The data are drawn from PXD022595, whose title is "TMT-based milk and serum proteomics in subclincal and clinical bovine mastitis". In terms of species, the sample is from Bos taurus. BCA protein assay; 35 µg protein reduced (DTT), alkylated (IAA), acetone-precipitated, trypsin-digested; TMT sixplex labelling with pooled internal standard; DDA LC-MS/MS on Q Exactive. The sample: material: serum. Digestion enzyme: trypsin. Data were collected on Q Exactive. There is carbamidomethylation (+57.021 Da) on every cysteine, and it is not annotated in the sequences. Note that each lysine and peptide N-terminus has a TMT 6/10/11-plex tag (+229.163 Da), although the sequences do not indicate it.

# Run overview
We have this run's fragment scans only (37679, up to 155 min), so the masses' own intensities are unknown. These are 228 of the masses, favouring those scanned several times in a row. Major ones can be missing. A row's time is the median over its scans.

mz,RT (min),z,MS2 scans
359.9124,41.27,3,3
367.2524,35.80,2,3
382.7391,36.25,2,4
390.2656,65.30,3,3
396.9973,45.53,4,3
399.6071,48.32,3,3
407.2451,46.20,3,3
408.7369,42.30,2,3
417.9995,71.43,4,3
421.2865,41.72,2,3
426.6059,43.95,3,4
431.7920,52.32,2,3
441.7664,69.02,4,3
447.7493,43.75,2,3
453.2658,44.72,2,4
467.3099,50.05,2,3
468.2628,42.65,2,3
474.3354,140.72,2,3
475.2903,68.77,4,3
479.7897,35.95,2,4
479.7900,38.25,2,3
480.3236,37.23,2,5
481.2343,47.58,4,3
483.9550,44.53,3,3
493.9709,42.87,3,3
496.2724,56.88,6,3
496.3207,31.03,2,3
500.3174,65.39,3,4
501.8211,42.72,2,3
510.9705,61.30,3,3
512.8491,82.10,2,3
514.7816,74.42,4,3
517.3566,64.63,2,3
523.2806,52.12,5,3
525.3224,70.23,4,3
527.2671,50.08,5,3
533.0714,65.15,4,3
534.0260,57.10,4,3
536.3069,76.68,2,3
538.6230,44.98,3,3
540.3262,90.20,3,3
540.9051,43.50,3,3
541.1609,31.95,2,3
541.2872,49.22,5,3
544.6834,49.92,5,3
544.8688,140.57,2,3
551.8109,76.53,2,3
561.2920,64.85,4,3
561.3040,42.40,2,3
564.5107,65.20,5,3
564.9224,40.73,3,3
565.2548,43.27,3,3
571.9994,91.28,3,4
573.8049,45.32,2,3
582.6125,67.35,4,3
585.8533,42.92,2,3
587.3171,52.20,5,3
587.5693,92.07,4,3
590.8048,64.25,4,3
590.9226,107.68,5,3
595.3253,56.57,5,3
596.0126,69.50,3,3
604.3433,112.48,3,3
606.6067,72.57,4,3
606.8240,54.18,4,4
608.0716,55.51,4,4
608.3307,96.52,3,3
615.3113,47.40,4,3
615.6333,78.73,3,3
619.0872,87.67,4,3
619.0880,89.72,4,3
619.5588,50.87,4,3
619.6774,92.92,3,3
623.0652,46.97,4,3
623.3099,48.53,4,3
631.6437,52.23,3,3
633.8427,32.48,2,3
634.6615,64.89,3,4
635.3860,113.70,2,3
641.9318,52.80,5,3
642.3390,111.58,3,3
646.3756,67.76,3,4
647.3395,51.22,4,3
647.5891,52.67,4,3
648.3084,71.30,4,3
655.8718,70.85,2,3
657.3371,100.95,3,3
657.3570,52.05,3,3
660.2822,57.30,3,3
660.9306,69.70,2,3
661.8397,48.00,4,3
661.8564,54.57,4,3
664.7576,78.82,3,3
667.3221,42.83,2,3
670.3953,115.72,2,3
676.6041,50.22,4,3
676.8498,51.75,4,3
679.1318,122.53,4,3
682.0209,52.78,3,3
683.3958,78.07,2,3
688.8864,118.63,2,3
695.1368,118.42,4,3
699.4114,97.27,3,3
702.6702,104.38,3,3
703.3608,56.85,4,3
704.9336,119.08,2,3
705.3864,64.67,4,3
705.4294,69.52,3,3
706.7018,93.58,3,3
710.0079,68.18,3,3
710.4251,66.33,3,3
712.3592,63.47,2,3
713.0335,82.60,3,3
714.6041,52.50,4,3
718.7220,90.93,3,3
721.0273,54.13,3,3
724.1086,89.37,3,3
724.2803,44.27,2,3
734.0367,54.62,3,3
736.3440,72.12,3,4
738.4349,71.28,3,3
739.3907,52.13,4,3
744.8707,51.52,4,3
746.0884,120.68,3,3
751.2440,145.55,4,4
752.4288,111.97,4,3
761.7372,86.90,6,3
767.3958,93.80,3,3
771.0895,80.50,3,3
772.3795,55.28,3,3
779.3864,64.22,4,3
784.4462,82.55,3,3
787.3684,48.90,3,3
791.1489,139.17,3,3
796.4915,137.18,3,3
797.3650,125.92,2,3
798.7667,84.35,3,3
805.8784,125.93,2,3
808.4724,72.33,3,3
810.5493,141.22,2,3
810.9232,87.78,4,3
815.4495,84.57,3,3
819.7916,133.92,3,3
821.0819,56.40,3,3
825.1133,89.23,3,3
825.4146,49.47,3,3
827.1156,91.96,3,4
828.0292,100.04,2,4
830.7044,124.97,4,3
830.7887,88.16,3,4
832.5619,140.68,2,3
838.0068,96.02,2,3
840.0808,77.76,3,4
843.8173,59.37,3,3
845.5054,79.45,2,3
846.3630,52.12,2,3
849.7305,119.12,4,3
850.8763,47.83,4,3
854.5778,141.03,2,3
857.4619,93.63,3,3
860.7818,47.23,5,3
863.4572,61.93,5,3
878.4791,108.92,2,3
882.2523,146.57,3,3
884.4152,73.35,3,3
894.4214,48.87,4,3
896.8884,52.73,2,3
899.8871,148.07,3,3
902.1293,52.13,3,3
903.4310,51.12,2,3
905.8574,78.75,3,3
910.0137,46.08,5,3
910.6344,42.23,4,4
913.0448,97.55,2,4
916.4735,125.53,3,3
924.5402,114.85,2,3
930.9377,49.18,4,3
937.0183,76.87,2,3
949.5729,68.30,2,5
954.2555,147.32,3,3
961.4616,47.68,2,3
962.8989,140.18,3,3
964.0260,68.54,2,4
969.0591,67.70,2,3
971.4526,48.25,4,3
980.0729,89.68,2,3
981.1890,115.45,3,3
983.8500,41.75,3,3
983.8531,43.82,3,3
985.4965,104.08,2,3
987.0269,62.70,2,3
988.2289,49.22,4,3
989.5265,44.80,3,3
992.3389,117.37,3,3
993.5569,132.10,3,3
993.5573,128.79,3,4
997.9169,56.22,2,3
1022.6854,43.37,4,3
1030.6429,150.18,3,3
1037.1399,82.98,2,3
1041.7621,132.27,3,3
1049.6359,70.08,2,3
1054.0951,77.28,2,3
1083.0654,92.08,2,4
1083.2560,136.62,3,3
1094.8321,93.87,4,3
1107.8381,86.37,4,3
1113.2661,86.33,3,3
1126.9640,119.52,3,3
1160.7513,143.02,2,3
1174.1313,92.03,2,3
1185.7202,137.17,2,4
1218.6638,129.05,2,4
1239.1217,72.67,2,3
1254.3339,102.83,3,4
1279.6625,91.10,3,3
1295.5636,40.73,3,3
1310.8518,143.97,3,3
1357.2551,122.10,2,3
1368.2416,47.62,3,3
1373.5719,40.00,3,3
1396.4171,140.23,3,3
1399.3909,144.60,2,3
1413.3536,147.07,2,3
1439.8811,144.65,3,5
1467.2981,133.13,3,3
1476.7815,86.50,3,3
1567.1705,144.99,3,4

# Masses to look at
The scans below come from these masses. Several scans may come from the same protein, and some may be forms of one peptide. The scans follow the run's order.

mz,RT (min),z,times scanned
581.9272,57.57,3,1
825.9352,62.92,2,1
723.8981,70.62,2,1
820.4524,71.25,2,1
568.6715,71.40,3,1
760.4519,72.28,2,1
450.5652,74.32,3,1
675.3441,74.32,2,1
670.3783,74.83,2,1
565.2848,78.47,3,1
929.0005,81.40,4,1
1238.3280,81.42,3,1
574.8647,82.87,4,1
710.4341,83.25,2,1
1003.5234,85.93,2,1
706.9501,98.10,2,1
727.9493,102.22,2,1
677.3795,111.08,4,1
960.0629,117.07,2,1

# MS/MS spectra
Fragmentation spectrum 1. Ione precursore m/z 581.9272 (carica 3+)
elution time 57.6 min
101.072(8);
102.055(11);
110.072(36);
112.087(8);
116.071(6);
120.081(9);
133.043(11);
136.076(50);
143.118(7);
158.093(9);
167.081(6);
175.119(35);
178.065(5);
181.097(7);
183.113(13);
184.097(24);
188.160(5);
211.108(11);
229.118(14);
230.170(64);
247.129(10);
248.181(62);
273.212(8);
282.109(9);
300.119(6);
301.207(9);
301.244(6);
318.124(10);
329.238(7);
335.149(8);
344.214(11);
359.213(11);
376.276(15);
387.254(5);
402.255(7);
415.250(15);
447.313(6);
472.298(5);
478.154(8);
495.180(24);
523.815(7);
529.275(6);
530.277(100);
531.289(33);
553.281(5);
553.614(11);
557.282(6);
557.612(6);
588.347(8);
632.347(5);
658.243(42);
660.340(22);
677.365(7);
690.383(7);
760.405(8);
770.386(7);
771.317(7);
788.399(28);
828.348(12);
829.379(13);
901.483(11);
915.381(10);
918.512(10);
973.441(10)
Likeliest peptide: NADPSDSGLYCCR
Estimated probability: 99%
Interpreted peaks: 112.087 -> R-NH3 immonium | 133.043 -> C(cam) immonium | 136.076 -> Y immonium | 158.093 -> y1-NH3 | 175.119 -> y1 | 230.170 -> tag ion | 282.109 -> int(DPS-H2O) | 300.119 -> int(DPS) | 318.124 -> y2-NH3 | 335.149 -> y2 | 344.214 -> b1 | 387.254 -> a2 | 415.250 -> b2 | 478.154 -> y3-NH3 | 495.180 -> y3 | 530.277 -> b3 | 658.243 -> y4 | 828.348 -> y6 | 915.381 -> y7 | 973.441 -> b8

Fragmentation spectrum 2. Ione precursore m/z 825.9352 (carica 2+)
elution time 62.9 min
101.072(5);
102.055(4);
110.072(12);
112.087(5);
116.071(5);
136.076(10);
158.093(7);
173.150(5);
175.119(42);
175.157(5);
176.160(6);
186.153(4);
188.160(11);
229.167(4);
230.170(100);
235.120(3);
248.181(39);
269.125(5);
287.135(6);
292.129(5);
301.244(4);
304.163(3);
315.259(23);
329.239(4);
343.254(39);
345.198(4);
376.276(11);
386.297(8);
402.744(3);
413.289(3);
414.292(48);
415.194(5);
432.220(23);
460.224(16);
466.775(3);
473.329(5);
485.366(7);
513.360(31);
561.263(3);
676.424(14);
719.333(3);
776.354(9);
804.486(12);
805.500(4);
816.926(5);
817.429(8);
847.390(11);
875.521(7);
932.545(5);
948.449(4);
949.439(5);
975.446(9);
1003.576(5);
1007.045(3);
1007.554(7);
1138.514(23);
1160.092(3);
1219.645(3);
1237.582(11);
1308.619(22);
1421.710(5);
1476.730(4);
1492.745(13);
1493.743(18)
Likeliest peptide: LAVYQAGASEGAER
Estimated probability: 99%
Interpreted peaks: 101.072 -> Q immonium | 102.055 -> E immonium | 112.087 -> R-NH3 immonium | 136.076 -> Y immonium | 158.093 -> y1-NH3 | 175.119 -> y1 | 230.170 -> tag ion | 287.135 -> y2-NH3 | 292.129 -> int(YQ) | 304.163 -> y2 | 315.259 -> a1 | 343.254 -> b1 | 386.297 -> a2 | 414.292 -> b2 | 415.194 -> y4-NH3 | 432.220 -> y4 | 485.366 -> a3 | 513.360 -> b3 | 561.263 -> y5 | 676.424 -> b4 | 719.333 -> y7 | 776.354 -> y8 | 804.486 -> b5 | 816.926 -> prec-H2O^2 | 817.429 -> prec-NH3^2 | 847.390 -> y9 | 875.521 -> b6 | 932.545 -> b7 | 975.446 -> y10 | 1003.576 -> b8 | 1138.514 -> y11 | 1219.645 -> b10 | 1237.582 -> y12 | 1308.619 -> y13

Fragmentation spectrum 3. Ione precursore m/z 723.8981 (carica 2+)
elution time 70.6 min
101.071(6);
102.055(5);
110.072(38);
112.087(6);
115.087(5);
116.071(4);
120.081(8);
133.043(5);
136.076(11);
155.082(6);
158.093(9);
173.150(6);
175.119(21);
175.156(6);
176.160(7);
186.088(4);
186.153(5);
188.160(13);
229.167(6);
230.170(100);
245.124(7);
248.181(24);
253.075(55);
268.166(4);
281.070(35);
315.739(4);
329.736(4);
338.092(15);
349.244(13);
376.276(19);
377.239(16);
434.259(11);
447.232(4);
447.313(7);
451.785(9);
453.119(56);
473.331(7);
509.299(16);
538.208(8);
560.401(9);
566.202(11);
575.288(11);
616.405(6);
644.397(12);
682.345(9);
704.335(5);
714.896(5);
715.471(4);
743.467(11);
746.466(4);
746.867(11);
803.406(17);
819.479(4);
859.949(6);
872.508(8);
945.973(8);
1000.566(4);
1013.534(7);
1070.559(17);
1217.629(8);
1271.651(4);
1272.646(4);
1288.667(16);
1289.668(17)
Likeliest peptide: FGPLVEQGQSR
Estimated probability: 99%
Interpreted peaks: 101.071 -> Q immonium | 102.055 -> E immonium | 112.087 -> R-NH3 immonium | 120.081 -> F immonium | 158.093 -> y1-NH3 | 175.119 -> y1 | 230.170 -> tag ion | 245.124 -> y2-NH3 | 268.166 -> int(GPL) | 349.244 -> a1 | 377.239 -> b1 | 434.259 -> b2 | 447.232 -> y4 | 575.288 -> y5 | 616.405 -> a4 | 644.397 -> b4 | 704.335 -> y6 | 714.896 -> prec-H2O^2 | 715.471 -> a5 | 743.467 -> b5 | 803.406 -> y7 | 872.508 -> b6 | 1000.566 -> b7 | 1013.534 -> y9 | 1070.559 -> y10

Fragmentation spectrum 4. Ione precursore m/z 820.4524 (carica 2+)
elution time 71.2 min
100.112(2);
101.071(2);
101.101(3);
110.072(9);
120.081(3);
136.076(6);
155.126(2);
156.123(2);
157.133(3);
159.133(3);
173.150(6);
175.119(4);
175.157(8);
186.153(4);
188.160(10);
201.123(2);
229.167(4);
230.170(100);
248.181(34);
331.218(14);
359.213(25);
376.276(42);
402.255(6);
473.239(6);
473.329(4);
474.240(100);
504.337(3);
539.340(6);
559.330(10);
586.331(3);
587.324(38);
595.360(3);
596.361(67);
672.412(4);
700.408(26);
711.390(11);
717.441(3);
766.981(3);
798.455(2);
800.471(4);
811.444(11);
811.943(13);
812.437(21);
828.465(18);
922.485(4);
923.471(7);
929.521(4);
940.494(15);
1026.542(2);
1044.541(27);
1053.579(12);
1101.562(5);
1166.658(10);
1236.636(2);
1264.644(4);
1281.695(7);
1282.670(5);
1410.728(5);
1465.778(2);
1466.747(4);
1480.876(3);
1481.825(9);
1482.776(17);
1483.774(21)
Likeliest peptide: EDIIQTDGYK
Estimated probability: 99%
Interpreted peaks: 101.071 -> Q immonium | 136.076 -> Y immonium | 230.170 -> tag ion | 331.218 -> a1 | 359.213 -> b1 | 376.276 -> y1 | 474.240 -> b2 | 539.340 -> y2 | 559.330 -> a3 | 587.324 -> b3 | 596.361 -> y3 | 672.412 -> a4 | 700.408 -> b4 | 711.390 -> y4 | 800.471 -> a5 | 811.444 -> prec-H2O^2 | 811.943 -> prec-NH3^2 | 812.437 -> y5 | 828.465 -> b5 | 922.485 -> y6-H2O | 923.471 -> y6-NH3 | 929.521 -> b6 | 940.494 -> y6 | 1044.541 -> b7 | 1053.579 -> y7 | 1101.562 -> b8 | 1166.658 -> y8 | 1281.695 -> y9

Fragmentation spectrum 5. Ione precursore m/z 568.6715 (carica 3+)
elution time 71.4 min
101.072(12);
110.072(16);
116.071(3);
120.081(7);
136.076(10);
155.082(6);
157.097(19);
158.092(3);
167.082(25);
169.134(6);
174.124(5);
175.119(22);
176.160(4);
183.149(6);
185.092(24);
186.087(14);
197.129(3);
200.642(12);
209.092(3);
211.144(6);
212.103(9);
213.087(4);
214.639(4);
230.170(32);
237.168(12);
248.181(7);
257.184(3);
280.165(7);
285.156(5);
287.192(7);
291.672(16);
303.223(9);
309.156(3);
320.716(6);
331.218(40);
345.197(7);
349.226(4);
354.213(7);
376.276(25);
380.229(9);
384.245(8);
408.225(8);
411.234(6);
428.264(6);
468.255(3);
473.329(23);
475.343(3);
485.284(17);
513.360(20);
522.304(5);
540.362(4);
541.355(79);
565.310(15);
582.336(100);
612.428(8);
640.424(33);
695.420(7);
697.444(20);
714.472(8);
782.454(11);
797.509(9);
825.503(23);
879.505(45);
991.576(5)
Likeliest peptide: TPIVGQPSIPGGPVR
Estimated probability: 99%
Interpreted peaks: 101.072 -> Q immonium | 155.082 -> int(PG) | 157.097 -> int(VG) | 158.092 -> y1-NH3 | 167.082 -> int(PS-H2O) | 169.134 -> int(PV-CO) | 175.119 -> y1 | 183.149 -> int(PI-CO) | 185.092 -> int(PS) | 186.087 -> int(GQ) | 197.129 -> int(PV) | 211.144 -> int(PI) | 212.103 -> int(PGG) | 230.170 -> tag ion | 285.156 -> int(VGQ) | 291.672 -> y6^2 | 303.223 -> a1 | 309.156 -> int(PGGP) | 331.218 -> b1 | 354.213 -> y3-NH3 | 408.225 -> int(PGGPV) | 411.234 -> y4-NH3 | 468.255 -> y5-NH3 | 485.284 -> y5 | 513.360 -> a3 | 541.355 -> b3 | 565.310 -> y6-NH3 | 582.336 -> y6 | 612.428 -> a4 | 640.424 -> b4 | 695.420 -> y7 | 697.444 -> b5 | 782.454 -> y8 | 797.509 -> a6 | 825.503 -> b6 | 879.505 -> y9 | 991.576 -> b8-H2O

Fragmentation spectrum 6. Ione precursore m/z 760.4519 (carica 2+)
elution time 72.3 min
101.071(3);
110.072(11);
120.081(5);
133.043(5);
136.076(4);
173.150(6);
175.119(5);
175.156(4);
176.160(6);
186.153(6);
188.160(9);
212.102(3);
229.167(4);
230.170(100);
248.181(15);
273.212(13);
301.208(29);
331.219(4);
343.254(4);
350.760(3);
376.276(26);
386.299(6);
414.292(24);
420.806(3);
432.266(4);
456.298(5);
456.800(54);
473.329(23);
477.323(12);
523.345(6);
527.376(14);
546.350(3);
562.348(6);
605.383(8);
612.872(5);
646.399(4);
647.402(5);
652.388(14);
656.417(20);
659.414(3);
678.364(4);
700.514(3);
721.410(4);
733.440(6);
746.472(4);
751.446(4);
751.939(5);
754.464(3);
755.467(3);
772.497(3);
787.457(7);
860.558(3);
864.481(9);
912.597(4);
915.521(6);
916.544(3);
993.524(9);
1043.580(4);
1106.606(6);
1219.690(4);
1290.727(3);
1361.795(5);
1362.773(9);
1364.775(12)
Likeliest peptide: ALLEMQQTK
Estimated probability: 99%
Interpreted peaks: 101.071 -> Q immonium | 230.170 -> tag ion | 273.212 -> a1 | 301.208 -> b1 | 376.276 -> y1 | 386.299 -> a2 | 414.292 -> b2 | 477.323 -> y2 | 527.376 -> b3 | 605.383 -> y3 | 656.417 -> b4 | 733.440 -> y4 | 751.446 -> prec-H2O^2 | 751.939 -> prec-NH3^2 | 787.457 -> b5 | 864.481 -> y5 | 915.521 -> b6 | 993.524 -> y6 | 1043.580 -> b7 | 1106.606 -> y7 | 1219.690 -> y8

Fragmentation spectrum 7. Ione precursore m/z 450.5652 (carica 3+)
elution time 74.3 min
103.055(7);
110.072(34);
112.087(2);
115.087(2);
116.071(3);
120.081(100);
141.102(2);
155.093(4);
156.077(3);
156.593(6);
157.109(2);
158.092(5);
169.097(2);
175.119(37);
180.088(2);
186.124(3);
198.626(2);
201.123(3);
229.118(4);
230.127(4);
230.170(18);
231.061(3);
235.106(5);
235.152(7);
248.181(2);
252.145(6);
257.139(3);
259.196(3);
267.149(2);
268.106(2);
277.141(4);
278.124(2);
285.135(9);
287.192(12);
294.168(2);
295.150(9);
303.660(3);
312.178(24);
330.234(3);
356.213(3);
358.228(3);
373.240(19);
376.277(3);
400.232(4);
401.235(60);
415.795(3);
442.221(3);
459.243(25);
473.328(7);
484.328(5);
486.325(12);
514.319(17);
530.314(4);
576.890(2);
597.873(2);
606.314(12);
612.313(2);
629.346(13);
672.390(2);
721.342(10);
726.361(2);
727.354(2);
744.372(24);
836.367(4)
Likeliest peptide: GNLDDFFHR
Estimated probability: 99%
Interpreted peaks: 110.072 -> H immonium | 112.087 -> R-NH3 immonium | 120.081 -> F immonium | 156.593 -> y2^2 | 157.109 -> y1-H2O | 158.092 -> y1-NH3 | 175.119 -> y1 | 201.123 -> int(LD-CO) | 229.118 -> int(LD) | 230.127 -> y3^2 | 230.170 -> tag ion | 231.061 -> int(DD) | 257.139 -> int(FH-CO) | 259.196 -> a1 | 285.135 -> int(FH) | 287.192 -> b1 | 294.168 -> y2-H2O | 295.150 -> y2-NH3 | 303.660 -> y4^2 | 312.178 -> y2 | 373.240 -> a2 | 401.235 -> b2 | 442.221 -> y3-NH3 | 459.243 -> y3 | 486.325 -> a3 | 514.319 -> b3 | 606.314 -> y4 | 612.313 -> b4-NH3 | 629.346 -> b4 | 721.342 -> y5 | 726.361 -> b5-H2O | 744.372 -> b5 | 836.367 -> y6

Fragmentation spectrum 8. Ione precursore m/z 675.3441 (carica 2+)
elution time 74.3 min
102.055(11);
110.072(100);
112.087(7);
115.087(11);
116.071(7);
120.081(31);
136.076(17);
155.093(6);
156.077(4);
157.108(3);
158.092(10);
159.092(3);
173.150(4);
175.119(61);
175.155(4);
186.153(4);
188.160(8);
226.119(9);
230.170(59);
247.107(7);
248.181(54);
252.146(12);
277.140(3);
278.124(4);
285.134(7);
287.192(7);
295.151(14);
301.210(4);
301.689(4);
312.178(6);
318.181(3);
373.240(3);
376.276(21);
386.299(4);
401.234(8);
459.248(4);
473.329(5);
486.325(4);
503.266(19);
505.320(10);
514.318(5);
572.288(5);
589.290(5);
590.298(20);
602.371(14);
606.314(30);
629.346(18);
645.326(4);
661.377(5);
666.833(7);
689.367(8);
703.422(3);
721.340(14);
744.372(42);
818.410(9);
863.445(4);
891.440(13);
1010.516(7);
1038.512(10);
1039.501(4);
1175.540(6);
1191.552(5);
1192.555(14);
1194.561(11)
Same neutral mass as scan 7, in a different charge state and at about the same time. Shared peaks include that scan's b3, b4, b5, y1, y2, y3, y4 and y5.
Likeliest peptide: GNLDDFFHR
Estimated probability: 99%
Interpreted peaks: 110.072 -> H immonium | 112.087 -> R-NH3 immonium | 120.081 -> F immonium | 157.108 -> y1-H2O | 158.092 -> y1-NH3 | 175.119 -> y1 | 230.170 -> tag ion | 285.134 -> int(FH) | 287.192 -> b1 | 295.151 -> y2-NH3 | 312.178 -> y2 | 373.240 -> a2 | 401.234 -> b2 | 459.248 -> y3 | 486.325 -> a3 | 514.318 -> b3 | 589.290 -> y4-NH3 | 606.314 -> y4 | 629.346 -> b4 | 666.833 -> prec-NH3^2 | 721.340 -> y5 | 744.372 -> b5 | 863.445 -> a6 | 891.440 -> b6 | 1010.516 -> a7 | 1038.512 -> b7

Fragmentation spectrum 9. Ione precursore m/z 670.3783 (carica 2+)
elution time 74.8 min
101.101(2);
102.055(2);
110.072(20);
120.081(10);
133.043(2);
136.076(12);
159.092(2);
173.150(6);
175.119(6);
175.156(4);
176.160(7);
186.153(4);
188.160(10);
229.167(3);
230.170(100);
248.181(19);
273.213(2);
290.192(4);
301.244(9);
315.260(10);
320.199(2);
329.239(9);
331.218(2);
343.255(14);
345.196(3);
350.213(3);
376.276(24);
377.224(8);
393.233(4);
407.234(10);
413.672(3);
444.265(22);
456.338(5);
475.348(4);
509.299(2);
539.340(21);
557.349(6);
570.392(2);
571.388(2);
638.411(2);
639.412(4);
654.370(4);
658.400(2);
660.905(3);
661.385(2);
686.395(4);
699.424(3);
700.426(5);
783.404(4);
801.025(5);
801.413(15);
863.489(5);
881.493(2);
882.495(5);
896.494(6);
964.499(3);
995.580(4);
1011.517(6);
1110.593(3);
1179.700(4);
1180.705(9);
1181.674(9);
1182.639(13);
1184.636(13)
Likeliest peptide: VDLEDYK
Estimated probability: 99%
Interpreted peaks: 102.055 -> E immonium | 136.076 -> Y immonium | 230.170 -> tag ion | 301.244 -> a1 | 329.239 -> b1 | 376.276 -> y1 | 444.265 -> b2 | 539.340 -> y2 | 557.349 -> b3 | 654.370 -> y3 | 658.400 -> a4 | 661.385 -> prec-H2O^2 | 686.395 -> b4 | 783.404 -> y4 | 801.413 -> b5 | 896.494 -> y5 | 964.499 -> b6 | 1011.517 -> y6

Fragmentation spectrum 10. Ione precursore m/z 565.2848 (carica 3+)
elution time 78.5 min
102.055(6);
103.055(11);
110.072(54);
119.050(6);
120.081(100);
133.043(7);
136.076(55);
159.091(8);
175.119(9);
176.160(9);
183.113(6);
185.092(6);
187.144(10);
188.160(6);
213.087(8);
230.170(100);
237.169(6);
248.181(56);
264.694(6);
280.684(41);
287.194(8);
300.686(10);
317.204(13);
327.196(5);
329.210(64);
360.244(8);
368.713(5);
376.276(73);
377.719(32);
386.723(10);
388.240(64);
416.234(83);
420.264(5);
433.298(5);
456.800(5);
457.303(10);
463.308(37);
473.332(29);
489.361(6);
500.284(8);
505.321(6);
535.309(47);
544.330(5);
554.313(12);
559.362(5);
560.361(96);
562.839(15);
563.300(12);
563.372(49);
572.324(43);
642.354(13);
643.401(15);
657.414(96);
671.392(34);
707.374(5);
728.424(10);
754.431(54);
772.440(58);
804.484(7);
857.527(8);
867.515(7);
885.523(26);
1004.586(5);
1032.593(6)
Likeliest peptide: none found

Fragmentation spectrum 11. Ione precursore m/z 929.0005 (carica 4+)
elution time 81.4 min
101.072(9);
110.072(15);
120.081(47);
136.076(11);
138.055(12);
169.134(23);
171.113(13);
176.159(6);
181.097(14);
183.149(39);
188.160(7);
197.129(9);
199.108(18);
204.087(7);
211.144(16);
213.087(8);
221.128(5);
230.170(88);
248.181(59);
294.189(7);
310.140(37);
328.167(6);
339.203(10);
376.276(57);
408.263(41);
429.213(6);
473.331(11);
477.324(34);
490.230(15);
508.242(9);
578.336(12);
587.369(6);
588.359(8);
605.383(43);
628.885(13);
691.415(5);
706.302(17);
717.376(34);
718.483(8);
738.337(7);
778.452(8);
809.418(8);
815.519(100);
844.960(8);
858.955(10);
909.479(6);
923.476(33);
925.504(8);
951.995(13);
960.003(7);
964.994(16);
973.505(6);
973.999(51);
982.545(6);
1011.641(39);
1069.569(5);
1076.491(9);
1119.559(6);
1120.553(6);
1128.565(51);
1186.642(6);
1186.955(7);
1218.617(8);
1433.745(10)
Likeliest peptide: SNCDQLEKPSVETPPDPTFTPVPIQTK
Estimated probability: 99%
Interpreted peaks: 101.072 -> Q immonium | 120.081 -> F immonium | 169.134 -> int(PV-CO) | 171.113 -> int(TP-CO) | 181.097 -> int(TP-H2O) | 183.149 -> int(PI-CO) | 197.129 -> int(PV) | 199.108 -> int(TP) | 211.144 -> int(PI) | 213.087 -> int(PD) | 230.170 -> tag ion | 294.189 -> y3-H2O^2 | 310.140 -> int(PPD) | 339.203 -> int(PIQ) | 376.276 -> y1 | 408.263 -> y5^2 | 477.324 -> y2 | 508.242 -> int(PPDPT) | 587.369 -> y3-H2O | 588.359 -> y3-NH3 | 605.383 -> y3 | 706.302 -> b4 | 717.376 -> b8^2 | 809.418 -> b10^2 | 815.519 -> y5 | 858.955 -> b11^2 | 923.476 -> b12^2 | 964.994 -> b13-H2O^2 | 973.999 -> b13^2 | 1011.641 -> y7 | 1076.491 -> b7 | 1119.559 -> b16-H2O^2 | 1128.565 -> b16^2 | 1218.617 -> b18-H2O^2 | 1433.745 -> b8

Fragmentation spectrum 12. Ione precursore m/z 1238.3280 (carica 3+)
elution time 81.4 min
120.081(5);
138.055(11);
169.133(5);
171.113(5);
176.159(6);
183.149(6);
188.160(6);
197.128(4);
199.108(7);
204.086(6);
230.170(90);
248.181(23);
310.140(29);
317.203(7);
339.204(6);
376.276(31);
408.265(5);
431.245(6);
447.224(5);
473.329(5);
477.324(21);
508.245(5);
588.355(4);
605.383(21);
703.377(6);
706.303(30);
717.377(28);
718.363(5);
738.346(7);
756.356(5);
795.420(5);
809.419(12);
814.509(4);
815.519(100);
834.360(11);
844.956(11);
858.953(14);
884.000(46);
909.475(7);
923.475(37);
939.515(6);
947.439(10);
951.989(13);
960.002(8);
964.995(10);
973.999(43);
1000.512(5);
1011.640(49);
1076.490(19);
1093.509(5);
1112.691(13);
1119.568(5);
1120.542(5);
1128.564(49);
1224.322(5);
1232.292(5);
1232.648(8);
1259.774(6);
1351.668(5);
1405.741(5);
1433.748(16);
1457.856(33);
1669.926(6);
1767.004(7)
Same neutral mass as scan 11, in a different charge state and at about the same time. The peaks in common include that scan's b13^2, b16^2, y1, y2, y3, y5, y5^2 and y7.
Likeliest peptide: SNCDQLEKPSVETPPDPTFTPVPIQTK
Estimated probability: 99%
Interpreted peaks: 120.081 -> F immonium | 169.133 -> int(PV-CO) | 171.113 -> int(TP-CO) | 197.128 -> int(PV) | 199.108 -> int(TP) | 230.170 -> tag ion | 310.140 -> int(PPD) | 317.203 -> b1 | 339.204 -> int(PIQ) | 376.276 -> y1 | 408.265 -> y5^2 | 431.245 -> b2 | 447.224 -> int(PTFT) | 477.324 -> y2 | 588.355 -> y3-NH3 | 605.383 -> y3 | 706.303 -> b4 | 717.377 -> b8^2 | 809.419 -> b10^2 | 815.519 -> y5 | 834.360 -> b5 | 858.953 -> b11^2 | 884.000 -> y14^2 | 923.475 -> b12^2 | 947.439 -> b6 | 964.995 -> b13-H2O^2 | 973.999 -> b13^2 | 1011.640 -> y7 | 1076.490 -> b7 | 1112.691 -> y8 | 1119.568 -> b16-H2O^2 | 1128.564 -> b16^2 | 1232.648 -> prec-NH3^3 | 1351.668 -> b20^2 | 1433.748 -> b8 | 1457.856 -> y11 | 1669.926 -> y13 | 1767.004 -> y14

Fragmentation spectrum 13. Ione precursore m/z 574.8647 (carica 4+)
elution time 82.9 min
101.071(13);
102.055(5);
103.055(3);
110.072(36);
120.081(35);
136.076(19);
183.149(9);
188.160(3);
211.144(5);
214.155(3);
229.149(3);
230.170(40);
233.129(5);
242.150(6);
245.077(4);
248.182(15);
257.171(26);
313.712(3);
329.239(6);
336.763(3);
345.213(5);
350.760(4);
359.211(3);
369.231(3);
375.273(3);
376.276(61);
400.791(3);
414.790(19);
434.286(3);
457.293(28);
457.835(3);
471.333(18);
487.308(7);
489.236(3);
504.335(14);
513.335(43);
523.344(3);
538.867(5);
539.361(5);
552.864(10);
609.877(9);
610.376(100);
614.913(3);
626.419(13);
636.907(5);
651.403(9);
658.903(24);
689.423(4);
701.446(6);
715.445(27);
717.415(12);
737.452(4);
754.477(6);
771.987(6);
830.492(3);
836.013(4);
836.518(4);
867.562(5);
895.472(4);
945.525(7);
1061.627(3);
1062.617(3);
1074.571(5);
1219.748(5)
Likeliest peptide: KIQLYDPILQIHK
Estimated probability: 99%
Interpreted peaks: 101.071 -> Q immonium | 110.072 -> H immonium | 136.076 -> Y immonium | 183.149 -> int(PI-CO) | 211.144 -> int(PI) | 214.155 -> int(IQ-CO) | 230.170 -> tag ion | 242.150 -> int(IQ) | 257.171 -> y2^2 | 313.712 -> y3^2 | 350.760 -> b2^2 | 369.231 -> y4-NH3^2 | 376.276 -> y1 | 414.790 -> b3^2 | 434.286 -> y5^2 | 471.333 -> b4^2 | 489.236 -> int(LYDP) | 513.335 -> y2 | 552.864 -> b5^2 | 610.376 -> b6^2 | 626.419 -> y3 | 658.903 -> b7^2 | 715.445 -> b8^2 | 737.452 -> y4-NH3 | 754.477 -> y4 | 771.987 -> b9^2 | 836.013 -> b10^2 | 836.518 -> b10^2 isotope | 867.562 -> y5 | 1219.748 -> b6
Likely interfering peptide: VQPYLDEFQK (3+), giving 504.335 -> y2 | 651.403 -> y3 | 717.415 -> b4 | 830.492 -> b5 | 895.472 -> y5 | 945.525 -> b6 | 1074.571 -> b7

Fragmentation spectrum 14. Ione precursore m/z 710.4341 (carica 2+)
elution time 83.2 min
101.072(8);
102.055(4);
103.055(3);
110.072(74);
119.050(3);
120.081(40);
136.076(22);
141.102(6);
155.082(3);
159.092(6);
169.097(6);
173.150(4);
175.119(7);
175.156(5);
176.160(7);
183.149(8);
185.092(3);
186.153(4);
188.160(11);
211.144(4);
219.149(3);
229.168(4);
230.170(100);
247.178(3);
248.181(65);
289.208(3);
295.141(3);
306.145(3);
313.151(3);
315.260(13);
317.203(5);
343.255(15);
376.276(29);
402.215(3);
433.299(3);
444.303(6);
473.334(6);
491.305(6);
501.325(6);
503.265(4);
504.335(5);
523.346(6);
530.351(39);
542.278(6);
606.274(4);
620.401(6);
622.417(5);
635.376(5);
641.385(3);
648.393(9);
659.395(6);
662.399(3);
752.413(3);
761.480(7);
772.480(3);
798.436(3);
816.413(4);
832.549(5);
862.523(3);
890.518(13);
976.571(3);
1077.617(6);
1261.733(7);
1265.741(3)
Likeliest peptide: ITGFLEPGK
Estimated probability: 99%
Interpreted peaks: 102.055 -> E immonium | 120.081 -> F immonium | 230.170 -> tag ion | 306.145 -> int(TGF) | 315.260 -> a1 | 343.255 -> b1 | 376.276 -> y1 | 433.299 -> y2 | 444.303 -> b2 | 473.334 -> a3 | 501.325 -> b3 | 530.351 -> y3 | 620.401 -> a4 | 641.385 -> y4-H2O | 648.393 -> b4 | 659.395 -> y4 | 761.480 -> b5 | 772.480 -> y5 | 862.523 -> a6 | 890.518 -> b6 | 976.571 -> y7 | 1077.617 -> y8

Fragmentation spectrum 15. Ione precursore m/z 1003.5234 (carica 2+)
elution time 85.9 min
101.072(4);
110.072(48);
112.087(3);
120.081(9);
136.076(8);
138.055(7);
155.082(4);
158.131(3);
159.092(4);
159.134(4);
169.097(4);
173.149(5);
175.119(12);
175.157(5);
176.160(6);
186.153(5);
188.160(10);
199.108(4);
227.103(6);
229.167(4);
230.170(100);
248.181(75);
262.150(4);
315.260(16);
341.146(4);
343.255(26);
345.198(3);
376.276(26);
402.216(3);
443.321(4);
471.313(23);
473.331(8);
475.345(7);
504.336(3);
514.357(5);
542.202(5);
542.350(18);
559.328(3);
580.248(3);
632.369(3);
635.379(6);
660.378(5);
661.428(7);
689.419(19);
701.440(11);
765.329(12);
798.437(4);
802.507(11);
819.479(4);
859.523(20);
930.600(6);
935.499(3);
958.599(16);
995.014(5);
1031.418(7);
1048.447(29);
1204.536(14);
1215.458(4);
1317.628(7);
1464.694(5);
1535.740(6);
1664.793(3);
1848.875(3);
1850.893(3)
Likeliest peptide: LQAFLGVPGEGQGCTSR
Estimated probability: 99%
Interpreted peaks: 101.072 -> Q immonium | 112.087 -> R-NH3 immonium | 120.081 -> F immonium | 175.119 -> y1 | 230.170 -> tag ion | 262.150 -> y2 | 315.260 -> a1 | 341.146 -> int(PGEG) | 343.255 -> b1 | 443.321 -> a2 | 471.313 -> b2 | 514.357 -> a3 | 542.350 -> b3 | 580.248 -> y5 | 661.428 -> a4 | 689.419 -> b4 | 765.329 -> y7 | 802.507 -> b5 | 859.523 -> b6 | 930.600 -> a7 | 958.599 -> b7 | 995.014 -> prec-NH3^2 | 1031.418 -> y10-NH3 | 1048.447 -> y10 | 1204.536 -> y12 | 1317.628 -> y13 | 1464.694 -> y14 | 1535.740 -> y15

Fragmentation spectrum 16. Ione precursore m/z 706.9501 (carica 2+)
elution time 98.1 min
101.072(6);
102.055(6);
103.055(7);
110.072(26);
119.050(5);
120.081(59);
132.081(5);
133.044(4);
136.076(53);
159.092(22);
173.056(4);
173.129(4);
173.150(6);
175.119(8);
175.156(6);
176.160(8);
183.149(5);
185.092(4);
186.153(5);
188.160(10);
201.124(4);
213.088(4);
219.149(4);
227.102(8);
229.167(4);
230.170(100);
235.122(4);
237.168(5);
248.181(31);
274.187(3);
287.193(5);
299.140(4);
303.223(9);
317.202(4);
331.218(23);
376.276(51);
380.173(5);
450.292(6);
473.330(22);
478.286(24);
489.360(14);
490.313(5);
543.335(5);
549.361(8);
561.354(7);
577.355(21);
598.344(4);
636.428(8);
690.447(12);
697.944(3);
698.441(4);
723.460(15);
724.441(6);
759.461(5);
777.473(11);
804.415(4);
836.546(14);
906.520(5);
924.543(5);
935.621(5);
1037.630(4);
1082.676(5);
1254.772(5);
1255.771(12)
Likeliest peptide: TFVLSFIK
Estimated probability: 99%
Interpreted peaks: 120.081 -> F immonium | 173.129 -> int(LS-CO) | 201.124 -> int(LS) | 230.170 -> tag ion | 303.223 -> a1 | 331.218 -> b1 | 376.276 -> y1 | 450.292 -> a2 | 478.286 -> b2 | 489.360 -> y2 | 549.361 -> a3 | 577.355 -> b3 | 636.428 -> y3 | 697.944 -> prec-H2O^2 | 698.441 -> prec-NH3^2 | 723.460 -> y4 | 759.461 -> b5-H2O | 777.473 -> b5 | 836.546 -> y5 | 924.543 -> b6 | 935.621 -> y6 | 1037.630 -> b7 | 1082.676 -> y7

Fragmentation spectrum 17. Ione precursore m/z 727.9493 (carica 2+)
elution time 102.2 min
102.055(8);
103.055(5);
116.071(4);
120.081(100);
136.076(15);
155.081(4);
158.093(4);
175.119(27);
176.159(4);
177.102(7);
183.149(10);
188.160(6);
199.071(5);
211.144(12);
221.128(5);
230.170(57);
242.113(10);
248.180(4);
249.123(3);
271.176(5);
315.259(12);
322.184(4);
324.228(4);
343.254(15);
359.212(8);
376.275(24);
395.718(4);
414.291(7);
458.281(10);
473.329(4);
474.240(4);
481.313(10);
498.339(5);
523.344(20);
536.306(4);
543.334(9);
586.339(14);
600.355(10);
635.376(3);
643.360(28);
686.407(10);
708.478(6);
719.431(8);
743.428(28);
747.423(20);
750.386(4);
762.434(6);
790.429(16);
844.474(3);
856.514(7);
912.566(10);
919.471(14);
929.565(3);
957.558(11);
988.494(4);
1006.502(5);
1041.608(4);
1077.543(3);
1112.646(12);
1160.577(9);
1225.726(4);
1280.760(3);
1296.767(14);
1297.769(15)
Likeliest peptide: LAEGFPLPLLR
Estimated probability: 99%
Interpreted peaks: 102.055 -> E immonium | 120.081 -> F immonium | 158.093 -> y1-NH3 | 175.119 -> y1 | 230.170 -> tag ion | 271.176 -> y2-NH3 | 315.259 -> a1 | 324.228 -> int(LPL) | 343.254 -> b1 | 414.291 -> b2 | 481.313 -> y4-NH3 | 498.339 -> y4 | 543.334 -> b3 | 600.355 -> b4 | 708.478 -> y6 | 719.431 -> prec-NH3^2 | 747.423 -> b5 | 844.474 -> b6 | 912.566 -> y8 | 929.565 -> a7 | 957.558 -> b7 | 1041.608 -> y9 | 1112.646 -> y10

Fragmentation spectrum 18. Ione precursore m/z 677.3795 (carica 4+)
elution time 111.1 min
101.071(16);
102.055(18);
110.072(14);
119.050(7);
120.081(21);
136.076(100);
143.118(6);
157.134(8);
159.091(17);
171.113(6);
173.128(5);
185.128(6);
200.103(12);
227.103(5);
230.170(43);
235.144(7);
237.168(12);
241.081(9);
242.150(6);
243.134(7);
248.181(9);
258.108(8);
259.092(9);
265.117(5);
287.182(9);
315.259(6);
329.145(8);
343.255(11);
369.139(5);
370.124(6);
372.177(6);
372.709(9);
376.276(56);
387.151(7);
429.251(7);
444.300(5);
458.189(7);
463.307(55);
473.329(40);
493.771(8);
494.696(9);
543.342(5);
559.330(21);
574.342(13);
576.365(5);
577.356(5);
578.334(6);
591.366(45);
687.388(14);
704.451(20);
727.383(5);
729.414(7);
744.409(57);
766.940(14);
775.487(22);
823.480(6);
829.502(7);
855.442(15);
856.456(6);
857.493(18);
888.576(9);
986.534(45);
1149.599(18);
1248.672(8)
Likeliest peptide: ITDQGLEYVAQEELLALQSK
Estimated probability: 99%
Interpreted peaks: 101.071 -> Q immonium | 102.055 -> E immonium | 136.076 -> Y immonium | 143.118 -> int(GL-CO) | 157.134 -> int(LA-CO) | 171.113 -> int(GL) | 185.128 -> int(LA) | 200.103 -> int(AQ) | 230.170 -> tag ion | 241.081 -> int(EE-H2O) | 242.150 -> int(LQ) | 243.134 -> int(LE) | 258.108 -> int(QE) | 259.092 -> int(EE) | 287.182 -> y3-H2O^2 | 315.259 -> a1 | 329.145 -> int(AQE) | 343.255 -> b1 | 369.139 -> int(QEE-H2O) | 372.177 -> int(EEL) | 376.276 -> y1 | 387.151 -> int(QEE) | 444.300 -> b2 | 458.189 -> int(AQEE) | 463.307 -> y2 | 559.330 -> b3 | 574.342 -> y3-NH3 | 591.366 -> y3 | 687.388 -> b4 | 704.451 -> y4 | 727.383 -> b5-NH3 | 744.409 -> b5 | 775.487 -> y5 | 829.502 -> a6 | 857.493 -> b6 | 888.576 -> y6 | 986.534 -> b7 | 1149.599 -> b8 | 1248.672 -> b9

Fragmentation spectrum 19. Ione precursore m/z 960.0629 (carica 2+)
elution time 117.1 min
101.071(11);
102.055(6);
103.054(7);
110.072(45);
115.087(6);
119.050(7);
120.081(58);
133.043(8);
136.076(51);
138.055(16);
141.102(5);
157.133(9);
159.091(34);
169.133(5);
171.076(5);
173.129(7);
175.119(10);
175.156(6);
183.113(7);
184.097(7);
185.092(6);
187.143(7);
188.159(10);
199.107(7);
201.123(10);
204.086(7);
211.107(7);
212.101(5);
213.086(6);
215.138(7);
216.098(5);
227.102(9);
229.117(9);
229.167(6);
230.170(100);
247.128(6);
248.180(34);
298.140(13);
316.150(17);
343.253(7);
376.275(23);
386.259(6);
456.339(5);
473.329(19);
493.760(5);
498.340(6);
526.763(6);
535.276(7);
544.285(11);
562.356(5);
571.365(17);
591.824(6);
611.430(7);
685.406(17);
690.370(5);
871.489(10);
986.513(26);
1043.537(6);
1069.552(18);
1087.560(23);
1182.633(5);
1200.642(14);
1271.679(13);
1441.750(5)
Likeliest peptide: none found

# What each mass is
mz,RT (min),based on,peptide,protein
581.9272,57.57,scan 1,NADPSDSGLYCCR,Hepatitis A virus cellular receptor 1 (Q2KII3)
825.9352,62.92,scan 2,LAVYQAGASEGAER,APOE
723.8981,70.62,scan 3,FGPLVEQGQSR,APOE
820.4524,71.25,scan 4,EDIIQTDGYK,Hepatitis A virus cellular receptor 1 (Q2KII3)
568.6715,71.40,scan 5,TPIVGQPSIPGGPVR,AHSG
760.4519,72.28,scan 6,ALLEMQQTK,FGA
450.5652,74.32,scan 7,GNLDDFFHR,FGA
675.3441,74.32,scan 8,GNLDDFFHR,FGA
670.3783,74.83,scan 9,VDLEDYK,FGA
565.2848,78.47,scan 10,no label,-
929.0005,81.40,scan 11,SNCDQLEKPSVETPPDPTFTPVPIQTK,AGT
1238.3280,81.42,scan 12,SNCDQLEKPSVETPPDPTFTPVPIQTK,AGT
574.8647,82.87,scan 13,KIQLYDPILQIHK,LBP
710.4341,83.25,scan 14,ITGFLEPGK,LBP
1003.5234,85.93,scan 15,LQAFLGVPGEGQGCTSR,AGT
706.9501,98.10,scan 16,TFVLSFIK,PROC
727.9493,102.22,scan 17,LAEGFPLPLLR,LBP
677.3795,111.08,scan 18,ITDQGLEYVAQEELLALQSK,LBP
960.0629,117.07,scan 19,no label,-

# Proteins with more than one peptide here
- Scans 1 and 4: 2 peptides of Hepatitis A virus cellular receptor 1 (MGC137099, Q2KII3). These scans cover residues 59-68 and 94-106 of its 131 residues.
- Scans 2 and 3: 2 peptides of Apolipoprotein E (APOE, Q03247). These scans cover residues 176-189 and 198-208 of its 316 residues.
- Scans 6, 7, 8 and 9: 3 peptides of Fibrinogen alpha chain (FGA, P02672). These scans cover residues 195-201, 253-261 and 500-508 of its 615 residues.
- Scans 11, 12 and 15: 2 peptides of Angiotensinogen (AGT, P01017). These scans cover residues 40-66 and 148-164 of its 476 residues.
- Scans 13, 14, 17 and 18: 4 peptides of Lipopolysaccharide-binding protein (LBP, Q2TBI0). These scans cover residues 34-53, 398-406 and 444-467 of its 481 residues.